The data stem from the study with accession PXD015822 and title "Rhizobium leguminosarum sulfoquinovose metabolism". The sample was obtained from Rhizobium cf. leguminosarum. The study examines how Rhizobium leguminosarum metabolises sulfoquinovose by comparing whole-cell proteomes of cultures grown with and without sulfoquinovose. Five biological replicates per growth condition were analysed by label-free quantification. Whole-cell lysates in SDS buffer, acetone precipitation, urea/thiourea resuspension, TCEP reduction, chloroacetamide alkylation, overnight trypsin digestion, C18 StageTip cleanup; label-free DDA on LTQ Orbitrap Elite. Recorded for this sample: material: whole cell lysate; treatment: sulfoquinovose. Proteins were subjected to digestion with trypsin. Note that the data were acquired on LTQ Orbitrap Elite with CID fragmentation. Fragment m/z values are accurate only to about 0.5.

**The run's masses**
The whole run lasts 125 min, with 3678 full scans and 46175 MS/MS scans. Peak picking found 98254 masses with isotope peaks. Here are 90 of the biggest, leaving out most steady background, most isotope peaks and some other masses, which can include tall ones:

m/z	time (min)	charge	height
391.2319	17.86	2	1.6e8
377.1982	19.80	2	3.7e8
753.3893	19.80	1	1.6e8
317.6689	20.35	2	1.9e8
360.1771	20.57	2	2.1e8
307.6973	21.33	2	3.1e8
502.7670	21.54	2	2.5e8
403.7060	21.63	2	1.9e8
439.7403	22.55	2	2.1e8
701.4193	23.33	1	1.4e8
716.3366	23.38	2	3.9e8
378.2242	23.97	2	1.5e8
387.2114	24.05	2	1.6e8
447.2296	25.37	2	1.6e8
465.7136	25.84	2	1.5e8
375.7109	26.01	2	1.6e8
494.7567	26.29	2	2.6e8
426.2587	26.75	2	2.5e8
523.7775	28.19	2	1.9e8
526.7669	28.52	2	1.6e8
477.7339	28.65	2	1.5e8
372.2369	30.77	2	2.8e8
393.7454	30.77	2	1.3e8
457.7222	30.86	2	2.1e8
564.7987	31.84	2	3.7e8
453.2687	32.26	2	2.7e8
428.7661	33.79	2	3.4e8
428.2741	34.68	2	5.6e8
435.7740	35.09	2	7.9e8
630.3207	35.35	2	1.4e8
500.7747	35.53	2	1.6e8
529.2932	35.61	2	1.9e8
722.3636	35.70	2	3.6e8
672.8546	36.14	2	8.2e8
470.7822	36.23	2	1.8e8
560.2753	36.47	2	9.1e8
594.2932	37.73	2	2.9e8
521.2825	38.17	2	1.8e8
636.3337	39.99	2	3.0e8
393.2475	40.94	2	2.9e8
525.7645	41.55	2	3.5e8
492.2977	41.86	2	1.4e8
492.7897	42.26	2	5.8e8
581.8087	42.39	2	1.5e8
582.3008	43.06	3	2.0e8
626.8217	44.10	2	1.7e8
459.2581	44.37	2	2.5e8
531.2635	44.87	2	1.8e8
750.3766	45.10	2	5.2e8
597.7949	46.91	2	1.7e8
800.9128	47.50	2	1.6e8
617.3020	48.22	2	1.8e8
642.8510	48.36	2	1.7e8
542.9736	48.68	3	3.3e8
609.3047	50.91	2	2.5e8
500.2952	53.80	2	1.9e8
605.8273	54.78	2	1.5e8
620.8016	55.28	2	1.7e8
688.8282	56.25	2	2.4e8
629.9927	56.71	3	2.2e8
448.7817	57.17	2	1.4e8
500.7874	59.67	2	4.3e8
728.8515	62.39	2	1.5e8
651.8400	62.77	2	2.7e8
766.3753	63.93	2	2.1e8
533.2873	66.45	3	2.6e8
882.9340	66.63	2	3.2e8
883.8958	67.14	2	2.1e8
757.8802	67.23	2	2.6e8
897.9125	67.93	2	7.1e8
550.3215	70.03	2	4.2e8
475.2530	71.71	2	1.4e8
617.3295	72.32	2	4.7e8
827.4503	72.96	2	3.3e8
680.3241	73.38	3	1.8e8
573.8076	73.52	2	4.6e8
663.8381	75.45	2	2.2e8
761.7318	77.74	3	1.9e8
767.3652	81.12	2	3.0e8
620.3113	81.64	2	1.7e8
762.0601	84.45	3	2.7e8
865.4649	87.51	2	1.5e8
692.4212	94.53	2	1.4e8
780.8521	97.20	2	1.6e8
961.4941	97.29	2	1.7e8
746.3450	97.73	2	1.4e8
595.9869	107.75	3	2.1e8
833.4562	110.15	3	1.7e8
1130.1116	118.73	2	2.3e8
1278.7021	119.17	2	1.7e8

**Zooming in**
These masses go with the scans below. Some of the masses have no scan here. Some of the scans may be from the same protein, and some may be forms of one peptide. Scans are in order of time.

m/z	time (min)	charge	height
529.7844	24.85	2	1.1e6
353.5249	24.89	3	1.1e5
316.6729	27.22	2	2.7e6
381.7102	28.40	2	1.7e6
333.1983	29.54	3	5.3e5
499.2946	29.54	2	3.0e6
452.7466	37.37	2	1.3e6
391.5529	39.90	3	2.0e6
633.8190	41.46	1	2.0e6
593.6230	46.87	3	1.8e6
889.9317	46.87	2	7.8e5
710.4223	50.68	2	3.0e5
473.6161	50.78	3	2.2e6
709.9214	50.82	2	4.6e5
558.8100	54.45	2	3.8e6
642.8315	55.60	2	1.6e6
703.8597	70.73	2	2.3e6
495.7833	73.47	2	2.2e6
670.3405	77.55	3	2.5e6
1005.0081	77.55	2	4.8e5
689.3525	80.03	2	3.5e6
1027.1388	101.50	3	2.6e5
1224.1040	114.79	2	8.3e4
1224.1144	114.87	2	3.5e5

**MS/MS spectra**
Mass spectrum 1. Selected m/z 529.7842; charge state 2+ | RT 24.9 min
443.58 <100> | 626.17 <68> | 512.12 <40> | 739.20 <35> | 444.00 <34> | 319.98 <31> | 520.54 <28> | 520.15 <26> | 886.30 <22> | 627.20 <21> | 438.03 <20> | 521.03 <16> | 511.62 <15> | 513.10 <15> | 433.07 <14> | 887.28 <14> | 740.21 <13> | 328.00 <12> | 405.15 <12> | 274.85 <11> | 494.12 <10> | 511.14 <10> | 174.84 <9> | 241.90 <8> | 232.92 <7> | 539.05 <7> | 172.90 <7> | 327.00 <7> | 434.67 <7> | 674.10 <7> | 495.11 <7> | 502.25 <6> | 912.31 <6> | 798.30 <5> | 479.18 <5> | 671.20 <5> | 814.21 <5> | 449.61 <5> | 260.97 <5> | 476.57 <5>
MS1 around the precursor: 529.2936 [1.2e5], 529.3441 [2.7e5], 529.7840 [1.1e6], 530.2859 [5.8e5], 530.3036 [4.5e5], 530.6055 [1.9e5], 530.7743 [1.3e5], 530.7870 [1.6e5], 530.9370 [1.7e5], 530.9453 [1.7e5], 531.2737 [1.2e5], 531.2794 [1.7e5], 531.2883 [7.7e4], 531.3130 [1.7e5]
Best hit: TAFISTPGHK (99%)
From: DNA polymerase I (polA, Q9S1G2, Rhizobium leguminosarum)
Labelled peaks: 438.03 (y4); 539.05 (y5); 626.17 (y6); 739.20 (y7); 886.30 (y8); 443.58 (y8²⁺); 479.18 (y9²⁺); 172.90 (b2); 319.98 (b3); 433.07 (b4); 520.15 (b5); 912.31 (b9); 260.97 (y5-H2O²⁺); 434.67 (y8-H2O²⁺); 502.25 (b5-H2O); 405.15 (a4); 520.54 (p-H2O²⁺); 627.20 (y6 iso1); 740.21 (y7 iso1); 887.28 (y8 iso1)

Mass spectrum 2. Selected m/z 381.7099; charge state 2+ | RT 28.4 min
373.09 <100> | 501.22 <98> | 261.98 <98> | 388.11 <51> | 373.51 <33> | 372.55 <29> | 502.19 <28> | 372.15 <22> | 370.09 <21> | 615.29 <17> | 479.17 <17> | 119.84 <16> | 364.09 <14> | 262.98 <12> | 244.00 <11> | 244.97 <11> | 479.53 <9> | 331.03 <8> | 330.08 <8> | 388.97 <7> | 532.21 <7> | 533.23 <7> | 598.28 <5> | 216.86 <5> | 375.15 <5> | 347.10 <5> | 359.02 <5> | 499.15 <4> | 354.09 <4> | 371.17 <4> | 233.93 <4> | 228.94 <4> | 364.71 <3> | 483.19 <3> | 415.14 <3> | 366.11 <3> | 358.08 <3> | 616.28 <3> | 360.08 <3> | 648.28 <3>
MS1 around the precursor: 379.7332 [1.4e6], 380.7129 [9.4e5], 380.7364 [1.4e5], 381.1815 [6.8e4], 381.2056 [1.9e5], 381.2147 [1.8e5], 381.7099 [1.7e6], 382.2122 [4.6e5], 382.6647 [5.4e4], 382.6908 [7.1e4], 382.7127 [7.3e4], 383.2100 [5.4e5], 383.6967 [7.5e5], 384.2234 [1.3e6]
Best hit: FNIGSPK (99%)
From: DNA polymerase I (polA, Q9S1G2, Rhizobium leguminosarum)
Labelled peaks: 331.03 (y3); 388.11 (y4); 501.22 (y5); 615.29 (y6); 261.98 (b2); 375.15 (b3); 370.09 (y4-H2O); 483.19 (y5-H2O); 244.97 (b2-NH3); 358.08 (b3-NH3); 415.14 (b4-NH3); 347.10 (a3); 244.00 (b2-H2O or y2); 373.09 (p-H2O²⁺); 373.51 (p-NH3²⁺); 388.97 (y4 iso1); 502.19 (y5 iso1)

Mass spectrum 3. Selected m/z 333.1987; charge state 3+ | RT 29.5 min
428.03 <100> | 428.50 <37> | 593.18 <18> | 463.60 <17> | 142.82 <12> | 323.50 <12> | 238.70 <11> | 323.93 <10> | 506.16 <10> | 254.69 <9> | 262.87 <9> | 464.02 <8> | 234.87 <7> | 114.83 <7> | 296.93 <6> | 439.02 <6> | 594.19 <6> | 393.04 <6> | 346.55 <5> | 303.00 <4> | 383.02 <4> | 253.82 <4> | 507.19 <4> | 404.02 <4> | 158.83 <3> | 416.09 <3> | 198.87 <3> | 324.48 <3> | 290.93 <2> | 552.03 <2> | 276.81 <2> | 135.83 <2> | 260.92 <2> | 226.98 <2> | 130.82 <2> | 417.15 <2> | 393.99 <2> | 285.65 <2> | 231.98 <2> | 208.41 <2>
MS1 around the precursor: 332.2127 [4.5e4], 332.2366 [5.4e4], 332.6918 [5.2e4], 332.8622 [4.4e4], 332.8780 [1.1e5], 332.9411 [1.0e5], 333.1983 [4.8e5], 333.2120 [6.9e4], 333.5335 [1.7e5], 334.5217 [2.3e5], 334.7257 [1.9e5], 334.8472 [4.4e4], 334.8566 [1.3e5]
Best hit: AAYVPLVHK (99%)
From: DNA polymerase I (polA, Q9S1G2, Rhizobium leguminosarum)
Labelled peaks: 383.02 (y3); 593.18 (y5); 296.93 (y5²⁺); 346.55 (y6²⁺); 428.03 (y7²⁺); 463.60 (y8²⁺); 142.82 (b2); 114.83 (a2); 135.83 (Imm-Y); 594.19 (y5 iso1)

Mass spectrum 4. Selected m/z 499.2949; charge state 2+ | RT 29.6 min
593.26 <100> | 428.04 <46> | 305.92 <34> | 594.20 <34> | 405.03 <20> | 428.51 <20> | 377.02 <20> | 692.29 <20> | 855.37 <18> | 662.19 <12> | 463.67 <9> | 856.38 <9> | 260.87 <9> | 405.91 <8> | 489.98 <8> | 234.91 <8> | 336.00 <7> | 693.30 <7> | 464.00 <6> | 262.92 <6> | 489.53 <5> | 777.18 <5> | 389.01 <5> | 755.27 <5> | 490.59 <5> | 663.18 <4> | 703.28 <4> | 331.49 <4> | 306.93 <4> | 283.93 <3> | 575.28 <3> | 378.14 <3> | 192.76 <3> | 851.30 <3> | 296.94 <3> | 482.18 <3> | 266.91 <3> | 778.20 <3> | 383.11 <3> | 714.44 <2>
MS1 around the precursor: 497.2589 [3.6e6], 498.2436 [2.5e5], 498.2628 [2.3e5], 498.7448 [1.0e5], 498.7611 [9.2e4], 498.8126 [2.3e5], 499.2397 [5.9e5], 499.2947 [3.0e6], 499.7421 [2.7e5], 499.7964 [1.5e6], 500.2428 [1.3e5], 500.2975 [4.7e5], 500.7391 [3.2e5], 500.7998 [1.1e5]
The same neutral mass as scan 3, at another charge and at about the same time. Recurring here: scan 3's y3, y5, y7²⁺ and y8²⁺.
Best hit: AAYVPLVHK (99%)
From: DNA polymerase I (polA, Q9S1G2, Rhizobium leguminosarum)
Labelled peaks: 283.93 (y2); 383.11 (y3); 593.26 (y5); 692.29 (y6); 855.37 (y7); 428.04 (y7²⁺); 463.67 (y8²⁺); 305.92 (b3); 405.03 (b4); 851.30 (b8); 575.28 (y5-H2O); 377.02 (a4); 489.98 (p-H2O²⁺); 594.20 (y5 iso1); 693.30 (y6 iso1); 856.38 (y7 iso1)

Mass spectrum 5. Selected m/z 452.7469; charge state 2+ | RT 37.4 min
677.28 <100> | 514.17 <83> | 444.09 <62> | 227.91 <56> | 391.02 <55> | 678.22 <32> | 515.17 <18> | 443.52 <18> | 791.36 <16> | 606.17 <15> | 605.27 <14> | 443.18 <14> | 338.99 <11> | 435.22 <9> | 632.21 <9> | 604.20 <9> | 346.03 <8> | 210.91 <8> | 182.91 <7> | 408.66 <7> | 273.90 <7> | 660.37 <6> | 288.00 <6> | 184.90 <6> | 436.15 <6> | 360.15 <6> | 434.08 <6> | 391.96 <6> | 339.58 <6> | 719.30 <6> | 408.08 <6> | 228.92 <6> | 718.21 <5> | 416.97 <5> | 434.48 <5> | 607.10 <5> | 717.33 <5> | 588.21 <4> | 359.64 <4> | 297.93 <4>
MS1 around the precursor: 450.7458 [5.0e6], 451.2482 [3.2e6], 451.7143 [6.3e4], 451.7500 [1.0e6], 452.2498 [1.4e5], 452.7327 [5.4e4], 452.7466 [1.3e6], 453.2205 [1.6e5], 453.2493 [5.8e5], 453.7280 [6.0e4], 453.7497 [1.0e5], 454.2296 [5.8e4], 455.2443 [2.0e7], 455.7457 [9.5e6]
Best hit: INYPEIR (90%)
From: DNA polymerase I (polA, Q9S1G2, Rhizobium leguminosarum)
Labelled peaks: 288.00 (y2); 416.97 (y3); 514.17 (y4); 677.28 (y5); 338.99 (y5²⁺); 791.36 (y6); 227.91 (b2); 391.02 (b3); 210.91 (b2-NH3); 444.09 (p-H2O²⁺); 391.96 (b3 iso1); 515.17 (y4 iso1); 678.22 (y5 iso1)

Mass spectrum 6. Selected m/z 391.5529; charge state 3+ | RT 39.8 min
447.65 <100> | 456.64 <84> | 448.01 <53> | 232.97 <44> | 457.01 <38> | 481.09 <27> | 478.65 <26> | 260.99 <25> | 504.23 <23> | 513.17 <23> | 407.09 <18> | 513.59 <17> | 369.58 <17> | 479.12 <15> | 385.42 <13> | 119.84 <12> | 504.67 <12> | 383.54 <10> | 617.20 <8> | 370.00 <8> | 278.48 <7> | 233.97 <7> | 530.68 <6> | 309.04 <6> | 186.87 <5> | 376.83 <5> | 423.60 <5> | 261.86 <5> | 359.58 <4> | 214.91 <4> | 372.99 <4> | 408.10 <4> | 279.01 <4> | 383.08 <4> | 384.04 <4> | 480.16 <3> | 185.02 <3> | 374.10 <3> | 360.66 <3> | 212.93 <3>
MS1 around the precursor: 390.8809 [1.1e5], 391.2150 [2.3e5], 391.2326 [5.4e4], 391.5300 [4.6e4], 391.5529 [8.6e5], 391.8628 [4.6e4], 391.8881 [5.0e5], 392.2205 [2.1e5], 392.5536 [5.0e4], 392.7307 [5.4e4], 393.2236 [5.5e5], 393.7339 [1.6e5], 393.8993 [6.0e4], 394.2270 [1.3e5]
Best hit: FLGHTPIPYK (99%)
From: DNA polymerase I (polA, Q9S1G2, Rhizobium leguminosarum)
Labelled peaks: 407.09 (y3); 617.20 (y5); 309.04 (y5²⁺); 359.58 (y6²⁺); 456.64 (y8²⁺); 513.17 (y9²⁺); 260.99 (b2); 278.48 (b5²⁺); 383.54 (b7²⁺); 447.65 (y8-H2O²⁺); 504.23 (y9-H2O²⁺); 232.97 (a2); 385.42 (p-H2O³⁺); 119.84 (Imm-F); 408.10 (y3 iso1)

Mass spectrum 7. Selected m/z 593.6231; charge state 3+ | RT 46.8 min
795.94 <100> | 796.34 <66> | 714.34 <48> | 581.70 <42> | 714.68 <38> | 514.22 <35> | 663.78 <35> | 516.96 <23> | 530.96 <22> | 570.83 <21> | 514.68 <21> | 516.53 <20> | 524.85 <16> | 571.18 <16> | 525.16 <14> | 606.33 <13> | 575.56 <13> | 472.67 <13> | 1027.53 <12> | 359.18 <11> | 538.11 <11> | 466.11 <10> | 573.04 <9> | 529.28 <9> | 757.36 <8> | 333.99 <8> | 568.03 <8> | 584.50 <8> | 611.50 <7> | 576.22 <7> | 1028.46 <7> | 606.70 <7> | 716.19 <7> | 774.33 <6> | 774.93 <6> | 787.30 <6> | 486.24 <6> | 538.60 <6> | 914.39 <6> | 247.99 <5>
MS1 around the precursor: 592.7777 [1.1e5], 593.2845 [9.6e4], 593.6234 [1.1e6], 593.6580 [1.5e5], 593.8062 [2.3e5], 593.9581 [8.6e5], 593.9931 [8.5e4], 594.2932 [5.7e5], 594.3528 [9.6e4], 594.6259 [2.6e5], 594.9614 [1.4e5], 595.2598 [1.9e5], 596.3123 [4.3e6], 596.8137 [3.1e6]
Best hit: STYTDALPGYVHPETK (99%)
From: DNA polymerase I (polA, Q9S1G2, Rhizobium leguminosarum)
Labelled peaks: 247.99 (y2); 611.50 (y5); 466.11 (y8²⁺); 1027.53 (y9); 514.22 (y9²⁺); 570.83 (y10²⁺); 606.33 (y11²⁺); 663.78 (y12²⁺); 714.34 (y13²⁺); 795.94 (y14²⁺); 530.96 (y14³⁺); 568.03 (b5); 359.18 (y3-H2O); 333.99 (b3-H2O); 757.36 (b14-H2O²⁺); 1028.46 (y9 iso1)

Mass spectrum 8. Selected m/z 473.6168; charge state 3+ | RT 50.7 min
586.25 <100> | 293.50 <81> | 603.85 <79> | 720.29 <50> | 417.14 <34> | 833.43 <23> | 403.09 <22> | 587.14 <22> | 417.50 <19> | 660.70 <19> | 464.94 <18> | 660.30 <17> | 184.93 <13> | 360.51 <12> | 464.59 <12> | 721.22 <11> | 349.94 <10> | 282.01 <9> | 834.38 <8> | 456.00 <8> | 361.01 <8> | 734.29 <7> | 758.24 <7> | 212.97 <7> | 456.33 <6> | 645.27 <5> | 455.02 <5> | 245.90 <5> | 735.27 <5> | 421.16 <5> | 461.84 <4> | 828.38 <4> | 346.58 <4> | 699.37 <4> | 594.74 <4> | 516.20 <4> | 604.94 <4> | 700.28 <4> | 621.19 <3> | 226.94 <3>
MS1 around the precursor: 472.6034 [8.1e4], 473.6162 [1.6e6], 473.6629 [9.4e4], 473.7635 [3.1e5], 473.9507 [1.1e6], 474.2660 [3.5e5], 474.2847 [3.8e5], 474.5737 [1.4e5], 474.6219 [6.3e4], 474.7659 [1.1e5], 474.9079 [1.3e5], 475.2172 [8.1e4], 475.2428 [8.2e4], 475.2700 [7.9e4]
Best hit: VLAHVAEIPQLTK (99%)
From: DNA polymerase I (polA, Q9S1G2, Rhizobium leguminosarum)
Labelled peaks: 586.25 (y5); 293.50 (y5²⁺); 699.37 (y6); 349.94 (y6²⁺); 828.38 (y7); 603.85 (y11²⁺); 660.70 (y12²⁺); 212.97 (b2); 421.16 (b4); 720.29 (b7); 360.51 (b7²⁺); 833.43 (b8); 417.14 (b8²⁺); 594.74 (y11-H2O²⁺); 403.09 (y11³⁺ or b4-H2O); 587.14 (y5 iso1); 721.22 (b7 iso1); 834.38 (b8 iso1)

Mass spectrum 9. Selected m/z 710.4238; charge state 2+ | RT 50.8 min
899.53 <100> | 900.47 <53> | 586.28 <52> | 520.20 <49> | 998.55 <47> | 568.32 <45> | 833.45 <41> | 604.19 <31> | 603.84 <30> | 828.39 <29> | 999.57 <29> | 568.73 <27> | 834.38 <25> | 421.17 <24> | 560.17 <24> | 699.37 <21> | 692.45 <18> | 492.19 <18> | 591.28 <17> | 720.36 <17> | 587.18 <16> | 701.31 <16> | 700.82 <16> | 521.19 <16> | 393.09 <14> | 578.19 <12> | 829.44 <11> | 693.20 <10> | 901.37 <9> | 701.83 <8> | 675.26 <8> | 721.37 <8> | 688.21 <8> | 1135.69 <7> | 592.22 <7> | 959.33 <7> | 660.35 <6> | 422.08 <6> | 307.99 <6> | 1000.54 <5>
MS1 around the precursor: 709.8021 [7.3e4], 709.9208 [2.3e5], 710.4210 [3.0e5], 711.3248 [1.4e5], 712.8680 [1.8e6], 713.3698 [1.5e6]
Best hit: VLAHVAEIPQLTK picked at isotope +1 (99%)
From: DNA polymerase I (polA, Q9S1G2, Rhizobium leguminosarum)
Labelled peaks: 586.28 (y5); 699.37 (y6); 828.39 (y7); 899.53 (y8); 998.55 (y9); 1135.69 (y10); 568.73 (y10²⁺); 604.19 (y11²⁺); 660.35 (y12²⁺); 421.17 (b4); 520.20 (b5); 591.28 (b6); 720.36 (b7); 833.45 (b8); 393.09 (a4); 492.19 (a5); 700.82 (p-H2O²⁺); 422.08 (b4 iso1); 521.19 (b5 iso1); 587.18 (y5 iso1); 592.22 (b6 iso1); 721.37 (b7 iso1); 829.44 (y7 iso1); 834.38 (b8 iso1); 900.47 (y8 iso1); 999.57 (y9 iso1)

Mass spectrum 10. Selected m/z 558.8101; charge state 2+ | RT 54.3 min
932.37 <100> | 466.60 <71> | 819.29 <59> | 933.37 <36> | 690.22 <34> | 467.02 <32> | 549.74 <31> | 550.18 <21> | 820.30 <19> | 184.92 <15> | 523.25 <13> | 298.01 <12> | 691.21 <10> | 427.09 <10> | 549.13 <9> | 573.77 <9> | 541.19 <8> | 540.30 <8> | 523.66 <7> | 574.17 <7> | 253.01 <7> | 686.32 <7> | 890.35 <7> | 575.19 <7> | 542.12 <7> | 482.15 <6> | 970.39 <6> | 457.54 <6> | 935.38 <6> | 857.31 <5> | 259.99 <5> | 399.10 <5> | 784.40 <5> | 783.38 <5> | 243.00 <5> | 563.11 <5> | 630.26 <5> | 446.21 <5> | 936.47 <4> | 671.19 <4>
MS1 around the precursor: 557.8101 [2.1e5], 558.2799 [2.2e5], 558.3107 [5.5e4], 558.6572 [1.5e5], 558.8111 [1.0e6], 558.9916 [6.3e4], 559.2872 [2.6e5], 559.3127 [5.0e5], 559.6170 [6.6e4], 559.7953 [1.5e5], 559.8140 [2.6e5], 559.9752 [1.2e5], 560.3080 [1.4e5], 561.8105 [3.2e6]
Best hit: ALLEDESVLK (99%)
From: DNA polymerase I (polA, Q9S1G2, Rhizobium leguminosarum)
Labelled peaks: 259.99 (y2); 446.21 (y4); 690.22 (y6); 819.29 (y7); 932.37 (y8); 466.60 (y8²⁺); 523.25 (y9²⁺); 184.92 (b2); 298.01 (b3); 427.09 (b4); 542.12 (b5); 671.19 (b6); 857.31 (b8); 970.39 (b9); 243.00 (y2-NH3); 399.10 (a4); 549.74 (p-H2O²⁺); 691.21 (y6 iso1); 820.30 (y7 iso1); 933.37 (y8 iso1)

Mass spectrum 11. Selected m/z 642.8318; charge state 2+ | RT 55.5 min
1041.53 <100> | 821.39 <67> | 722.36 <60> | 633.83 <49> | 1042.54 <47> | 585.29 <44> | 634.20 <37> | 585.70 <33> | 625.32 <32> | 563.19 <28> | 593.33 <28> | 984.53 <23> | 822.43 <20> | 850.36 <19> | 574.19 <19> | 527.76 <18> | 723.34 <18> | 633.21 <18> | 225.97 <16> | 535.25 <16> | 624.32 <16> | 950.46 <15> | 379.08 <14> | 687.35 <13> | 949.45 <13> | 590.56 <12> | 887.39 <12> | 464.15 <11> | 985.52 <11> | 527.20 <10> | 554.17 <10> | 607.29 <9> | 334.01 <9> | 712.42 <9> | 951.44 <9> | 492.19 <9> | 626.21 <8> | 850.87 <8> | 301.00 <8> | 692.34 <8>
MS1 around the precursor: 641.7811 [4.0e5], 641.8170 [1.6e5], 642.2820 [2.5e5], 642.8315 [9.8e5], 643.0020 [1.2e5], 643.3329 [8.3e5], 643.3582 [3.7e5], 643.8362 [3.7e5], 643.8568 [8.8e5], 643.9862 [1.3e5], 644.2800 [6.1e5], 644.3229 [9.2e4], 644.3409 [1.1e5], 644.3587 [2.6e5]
Best hit: DKGYVETIFGR (99%)
From: DNA polymerase I (polA, Q9S1G2, Rhizobium leguminosarum)
Labelled peaks: 379.08 (y3); 492.19 (y4); 593.33 (y5); 722.36 (y6); 821.39 (y7); 984.53 (y8); 1041.53 (y9); 585.29 (y10²⁺); 301.00 (b3); 464.15 (b4); 563.19 (b5); 692.34 (b6); 527.20 (b9²⁺); 535.25 (a5); 633.83 (p-H2O²⁺); 723.34 (y6 iso1); 822.43 (y7 iso1); 985.52 (y8 iso1); 1042.54 (y9 iso1)

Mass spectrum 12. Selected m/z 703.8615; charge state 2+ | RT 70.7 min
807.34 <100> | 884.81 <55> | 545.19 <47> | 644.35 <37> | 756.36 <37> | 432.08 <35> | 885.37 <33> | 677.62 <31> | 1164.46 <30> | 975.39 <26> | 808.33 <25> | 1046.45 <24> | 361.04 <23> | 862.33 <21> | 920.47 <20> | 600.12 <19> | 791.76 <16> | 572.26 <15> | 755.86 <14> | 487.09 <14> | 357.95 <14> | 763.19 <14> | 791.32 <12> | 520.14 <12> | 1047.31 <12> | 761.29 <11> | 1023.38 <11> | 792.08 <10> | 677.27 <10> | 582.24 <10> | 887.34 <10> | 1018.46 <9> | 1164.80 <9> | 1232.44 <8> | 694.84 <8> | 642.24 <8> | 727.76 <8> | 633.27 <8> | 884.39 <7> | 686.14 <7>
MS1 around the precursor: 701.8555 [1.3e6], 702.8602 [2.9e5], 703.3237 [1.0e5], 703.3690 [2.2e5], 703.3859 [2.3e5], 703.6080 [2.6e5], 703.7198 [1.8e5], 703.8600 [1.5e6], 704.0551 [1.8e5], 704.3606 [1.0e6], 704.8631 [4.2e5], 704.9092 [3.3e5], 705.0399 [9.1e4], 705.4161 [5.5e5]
Best hit: LEDEIYVLAGER (99%)
From: DNA polymerase I (polA, Q9S1G2, Rhizobium leguminosarum)
Labelled peaks: 361.04 (y3); 432.08 (y4); 545.19 (y5); 644.35 (y6); 807.34 (y7); 920.47 (y8); 1164.46 (y10); 357.95 (b3); 487.09 (b4); 600.12 (b5); 763.19 (b6); 862.33 (b7); 975.39 (b8); 1046.45 (b9); 1232.44 (b11); 582.24 (b5-H2O); 572.26 (a5); 1018.46 (a9); 694.84 (p-H2O²⁺); 808.33 (y7 iso1); 1047.31 (b9 iso1)

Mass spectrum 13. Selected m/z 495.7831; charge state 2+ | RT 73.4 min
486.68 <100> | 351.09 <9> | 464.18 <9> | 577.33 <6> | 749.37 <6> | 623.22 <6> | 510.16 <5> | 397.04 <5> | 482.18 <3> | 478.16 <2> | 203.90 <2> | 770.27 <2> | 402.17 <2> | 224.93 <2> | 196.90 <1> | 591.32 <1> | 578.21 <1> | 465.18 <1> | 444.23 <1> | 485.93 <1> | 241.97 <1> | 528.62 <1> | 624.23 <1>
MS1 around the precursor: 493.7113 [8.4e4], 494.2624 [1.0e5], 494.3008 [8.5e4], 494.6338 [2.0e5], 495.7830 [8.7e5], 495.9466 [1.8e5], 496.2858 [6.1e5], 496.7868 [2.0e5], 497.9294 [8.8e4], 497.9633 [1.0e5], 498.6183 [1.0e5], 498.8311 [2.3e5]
Best hit: QLGDILFGK (85%)
From: DNA polymerase I (polA, Q9S1G2, Rhizobium leguminosarum)
Labelled peaks: 203.90 (y2); 351.09 (y3); 464.18 (y4); 577.33 (y5); 749.37 (y7); 397.04 (b4-NH3); 510.16 (b5-NH3); 623.22 (b6-NH3); 770.27 (b7-NH3); 486.68 (p-H2O²⁺); 465.18 (y4 iso1); 578.21 (y5 iso1); 624.23 (b6-NH3 iso1)

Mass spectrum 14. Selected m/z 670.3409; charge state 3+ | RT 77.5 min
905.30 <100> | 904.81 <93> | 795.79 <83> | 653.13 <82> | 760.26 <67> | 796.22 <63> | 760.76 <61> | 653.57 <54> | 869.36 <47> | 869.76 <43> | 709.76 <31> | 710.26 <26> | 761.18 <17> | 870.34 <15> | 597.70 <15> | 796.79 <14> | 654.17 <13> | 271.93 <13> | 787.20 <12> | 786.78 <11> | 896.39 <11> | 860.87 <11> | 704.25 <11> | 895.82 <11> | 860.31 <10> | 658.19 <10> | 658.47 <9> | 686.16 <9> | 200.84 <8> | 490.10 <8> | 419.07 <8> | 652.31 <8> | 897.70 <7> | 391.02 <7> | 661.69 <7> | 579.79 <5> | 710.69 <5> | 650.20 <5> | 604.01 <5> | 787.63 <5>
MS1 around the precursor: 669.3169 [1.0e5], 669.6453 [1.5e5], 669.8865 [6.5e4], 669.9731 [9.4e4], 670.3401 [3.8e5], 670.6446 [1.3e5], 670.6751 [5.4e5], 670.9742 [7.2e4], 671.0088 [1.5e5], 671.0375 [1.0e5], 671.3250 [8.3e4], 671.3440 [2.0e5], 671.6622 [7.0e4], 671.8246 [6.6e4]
Best hit: AEAFATLPFDHSAYVTIR (90%)
From: DNA polymerase I (polA, Q9S1G2, Rhizobium leguminosarum)
Labelled peaks: 653.13 (y11²⁺); 709.76 (y12²⁺); 760.26 (y13²⁺); 795.79 (y14²⁺); 869.36 (y15²⁺); 905.30 (y16²⁺); 604.01 (y16³⁺); 200.84 (b2); 271.93 (b3); 419.07 (b4); 490.10 (b5); 704.25 (b7)

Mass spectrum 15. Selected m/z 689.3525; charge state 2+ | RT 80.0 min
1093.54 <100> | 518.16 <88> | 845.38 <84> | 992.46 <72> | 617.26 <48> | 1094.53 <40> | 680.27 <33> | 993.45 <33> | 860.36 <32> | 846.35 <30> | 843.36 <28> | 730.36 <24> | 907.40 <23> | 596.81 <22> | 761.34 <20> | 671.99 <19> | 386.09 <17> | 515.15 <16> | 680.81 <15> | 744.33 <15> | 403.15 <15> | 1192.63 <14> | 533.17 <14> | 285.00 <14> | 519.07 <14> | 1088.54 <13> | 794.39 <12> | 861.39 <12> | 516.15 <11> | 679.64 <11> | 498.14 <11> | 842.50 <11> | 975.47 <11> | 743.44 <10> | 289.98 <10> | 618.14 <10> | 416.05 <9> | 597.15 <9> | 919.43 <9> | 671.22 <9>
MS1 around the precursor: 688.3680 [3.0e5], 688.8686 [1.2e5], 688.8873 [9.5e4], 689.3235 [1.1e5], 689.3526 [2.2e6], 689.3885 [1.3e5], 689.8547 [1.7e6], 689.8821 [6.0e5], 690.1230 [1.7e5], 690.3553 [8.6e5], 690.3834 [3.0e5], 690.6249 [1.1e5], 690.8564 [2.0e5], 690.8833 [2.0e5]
Best hit: ANVTFDLVDIDR (99%)
From: DNA polymerase I (polA, Q9S1G2, Rhizobium leguminosarum)
Labelled peaks: 289.98 (y2); 403.15 (y3); 518.16 (y4); 617.26 (y5); 730.36 (y6); 845.38 (y7); 992.46 (y8); 1093.54 (y9); 1192.63 (y10); 596.81 (y10²⁺); 285.00 (b3); 386.09 (b4); 533.17 (b5); 761.34 (b7); 860.36 (b8); 975.47 (b9); 1088.54 (b10); 515.15 (b5-H2O); 744.33 (b7-NH3); 843.36 (b8-NH3); 680.27 (p-H2O²⁺); 519.07 (y4 iso1); 618.14 (y5 iso1); 846.35 (y7 iso1); 861.39 (b8 iso1); 993.45 (y8 iso1); 1094.53 (y9 iso1)

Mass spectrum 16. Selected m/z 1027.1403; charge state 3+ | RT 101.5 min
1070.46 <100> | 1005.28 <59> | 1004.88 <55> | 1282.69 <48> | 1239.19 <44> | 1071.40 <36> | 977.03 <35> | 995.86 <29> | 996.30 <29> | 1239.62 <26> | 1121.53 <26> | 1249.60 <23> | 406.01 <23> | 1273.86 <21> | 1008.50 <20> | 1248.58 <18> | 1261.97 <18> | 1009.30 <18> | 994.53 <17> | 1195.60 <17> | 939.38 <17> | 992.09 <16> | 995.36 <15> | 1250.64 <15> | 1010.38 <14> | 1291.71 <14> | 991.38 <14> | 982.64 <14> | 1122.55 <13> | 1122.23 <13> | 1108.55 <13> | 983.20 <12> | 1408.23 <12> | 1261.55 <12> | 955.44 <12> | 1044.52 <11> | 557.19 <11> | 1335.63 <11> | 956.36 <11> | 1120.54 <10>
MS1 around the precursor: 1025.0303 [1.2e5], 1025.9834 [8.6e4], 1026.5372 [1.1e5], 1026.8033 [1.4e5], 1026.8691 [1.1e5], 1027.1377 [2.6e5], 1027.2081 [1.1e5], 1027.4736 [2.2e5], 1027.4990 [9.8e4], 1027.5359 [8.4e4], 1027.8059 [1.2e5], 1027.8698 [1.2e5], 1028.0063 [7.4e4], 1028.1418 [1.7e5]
Best hit: AFEDGVDIHAMTASEMFGVPVEGMPGEVR picked at isotope +1 (60%)
From: DNA polymerase I (polA, Q9S1G2, Rhizobium leguminosarum), if the peptide is right
Labelled peaks: 557.19 (y5); 1070.46 (y10); 1005.28 (b19²⁺); 1261.97 (b24²⁺); 995.86 (b19-H2O²⁺); 1044.52 (b20-H2O²⁺); 955.44 (b18²⁺ or y9-H2O); 1071.40 (y10 iso1)

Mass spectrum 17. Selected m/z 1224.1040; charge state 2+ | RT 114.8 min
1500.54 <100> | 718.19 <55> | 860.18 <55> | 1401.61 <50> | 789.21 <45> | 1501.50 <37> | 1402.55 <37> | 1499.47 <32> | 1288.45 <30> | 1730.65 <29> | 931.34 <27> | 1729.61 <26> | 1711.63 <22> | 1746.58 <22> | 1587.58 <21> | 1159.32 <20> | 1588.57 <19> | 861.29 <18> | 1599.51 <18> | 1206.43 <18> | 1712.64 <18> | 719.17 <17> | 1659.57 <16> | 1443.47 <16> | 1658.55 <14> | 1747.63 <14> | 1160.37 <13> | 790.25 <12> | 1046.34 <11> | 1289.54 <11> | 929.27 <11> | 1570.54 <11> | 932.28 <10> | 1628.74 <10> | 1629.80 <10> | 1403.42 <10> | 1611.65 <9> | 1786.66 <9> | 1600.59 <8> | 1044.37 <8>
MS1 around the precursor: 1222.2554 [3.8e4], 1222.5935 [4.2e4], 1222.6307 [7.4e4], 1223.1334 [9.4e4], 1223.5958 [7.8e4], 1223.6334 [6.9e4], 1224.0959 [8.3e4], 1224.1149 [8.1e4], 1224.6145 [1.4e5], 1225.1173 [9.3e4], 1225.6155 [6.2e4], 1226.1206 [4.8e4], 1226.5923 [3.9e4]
Best hit: TGQWSTSAQVLEDLAAAGFELPR (90%)
From: DNA polymerase I (polA, Q9S1G2, Rhizobium leguminosarum)
Labelled peaks: 718.19 (y6); 789.21 (y7); 860.18 (y8); 931.34 (y9); 1044.37 (y10); 1288.45 (y12); 1401.61 (y13); 1500.54 (y14); 1628.74 (y15); 1046.34 (b10); 1587.58 (b15); 1658.55 (b16); 1729.61 (b17); 1611.65 (y15-NH3); 929.27 (b9-H2O); 1499.47 (b14-NH3); 1570.54 (b15-NH3); 1711.63 (b17-H2O); 1159.32 (y11 or b11); 1786.66 (b18 or y17); 719.17 (y6 iso1); 790.25 (y7 iso1); 861.29 (y8 iso1); 932.28 (y9 iso1); 1289.54 (y12 iso1); 1402.55 (y13 iso1); 1501.50 (y14 iso1); 1588.57 (b15 iso1); 1629.80 (y15 iso1); 1659.57 (b16 iso1); 1730.65 (b17 iso1)

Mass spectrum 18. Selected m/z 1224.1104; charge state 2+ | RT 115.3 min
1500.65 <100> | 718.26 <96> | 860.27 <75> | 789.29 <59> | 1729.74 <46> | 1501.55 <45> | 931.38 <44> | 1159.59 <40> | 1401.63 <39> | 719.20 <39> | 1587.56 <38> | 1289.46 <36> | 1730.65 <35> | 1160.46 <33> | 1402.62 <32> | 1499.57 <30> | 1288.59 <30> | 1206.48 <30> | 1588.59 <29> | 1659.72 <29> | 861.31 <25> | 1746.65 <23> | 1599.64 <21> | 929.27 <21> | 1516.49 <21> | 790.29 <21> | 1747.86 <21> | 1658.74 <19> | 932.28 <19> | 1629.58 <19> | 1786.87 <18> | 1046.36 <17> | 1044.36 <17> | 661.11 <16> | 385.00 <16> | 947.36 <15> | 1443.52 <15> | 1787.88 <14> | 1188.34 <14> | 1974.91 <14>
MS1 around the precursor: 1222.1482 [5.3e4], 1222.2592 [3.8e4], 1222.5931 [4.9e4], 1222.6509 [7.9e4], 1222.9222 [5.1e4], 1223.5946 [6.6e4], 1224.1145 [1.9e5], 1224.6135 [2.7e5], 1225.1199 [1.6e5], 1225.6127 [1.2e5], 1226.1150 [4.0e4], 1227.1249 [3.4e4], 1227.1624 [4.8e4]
Same precursor as scan 17. Recurring here: scan 17's y6, y7, y8, y9, y10, y12, y13 and y14.
Best hit: TGQWSTSAQVLEDLAAAGFELPR (99%)
From: DNA polymerase I (polA, Q9S1G2, Rhizobium leguminosarum)
Labelled peaks: 385.00 (y3); 718.26 (y6); 789.29 (y7); 860.27 (y8); 931.38 (y9); 1044.36 (y10); 1159.59 (y11); 1288.59 (y12); 1401.63 (y13); 1500.65 (y14); 1786.87 (y17); 1974.91 (y19); 947.36 (b9); 1046.36 (b10); 1516.49 (b14); 1587.56 (b15); 1658.74 (b16); 1729.74 (b17); 929.27 (b9-H2O); 1499.57 (b14-NH3); 661.11 (b6 or y5); 719.20 (y6 iso1); 790.29 (y7 iso1); 861.31 (y8 iso1); 932.28 (y9 iso1); 1160.46 (y11 iso1); 1402.62 (y13 iso1); 1501.55 (y14 iso1); 1588.59 (b15 iso1); 1730.65 (b17 iso1); 1787.88 (y17 iso1)

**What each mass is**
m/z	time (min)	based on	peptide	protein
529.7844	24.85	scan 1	TAFISTPGHK	polA
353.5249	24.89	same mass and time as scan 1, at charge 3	TAFISTPGHK	polA
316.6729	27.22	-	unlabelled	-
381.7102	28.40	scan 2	FNIGSPK	polA
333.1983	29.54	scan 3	AAYVPLVHK	polA
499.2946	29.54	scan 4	AAYVPLVHK	polA
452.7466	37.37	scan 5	INYPEIR	polA
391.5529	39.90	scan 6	FLGHTPIPYK	polA
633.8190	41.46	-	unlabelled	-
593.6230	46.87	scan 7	STYTDALPGYVHPETK	polA
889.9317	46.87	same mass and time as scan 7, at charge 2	STYTDALPGYVHPETK	polA
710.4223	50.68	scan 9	VLAHVAEIPQLTK picked at isotope +1	polA
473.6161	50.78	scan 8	VLAHVAEIPQLTK	polA
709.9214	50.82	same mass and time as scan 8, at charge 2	VLAHVAEIPQLTK	polA
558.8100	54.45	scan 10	ALLEDESVLK	polA
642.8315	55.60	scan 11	DKGYVETIFGR	polA
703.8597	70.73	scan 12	LEDEIYVLAGER	polA
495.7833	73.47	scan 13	QLGDILFGK	polA
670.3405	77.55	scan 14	AEAFATLPFDHSAYVTIR	polA
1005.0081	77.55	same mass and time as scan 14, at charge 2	AEAFATLPFDHSAYVTIR	polA
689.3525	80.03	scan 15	ANVTFDLVDIDR	polA
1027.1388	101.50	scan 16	AFEDGVDIHAMTASEMFGVPVEGMPGEVR picked at isotope +1 (uncertain)	polA, if the peptide is right
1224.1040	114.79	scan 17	TGQWSTSAQVLEDLAAAGFELPR	polA
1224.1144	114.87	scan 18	TGQWSTSAQVLEDLAAAGFELPR	polA

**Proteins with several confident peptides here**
- Scans 1, 2, 3, 4, 5, 6, 7, 8, 9, 10, 11, 12, 13, 14, 15, 17 and 18: 14 peptides of DNA polymerase I (polA, Q9S1G2, Rhizobium leguminosarum). These scans cover residues 383-400, 455-463, 490-499, 547-556, 564-575, 647-674, 685-707, 720-735, 773-782, 795-807, 893-903 and 905-911 of its 1016 residues. Scan 16 may belong here too.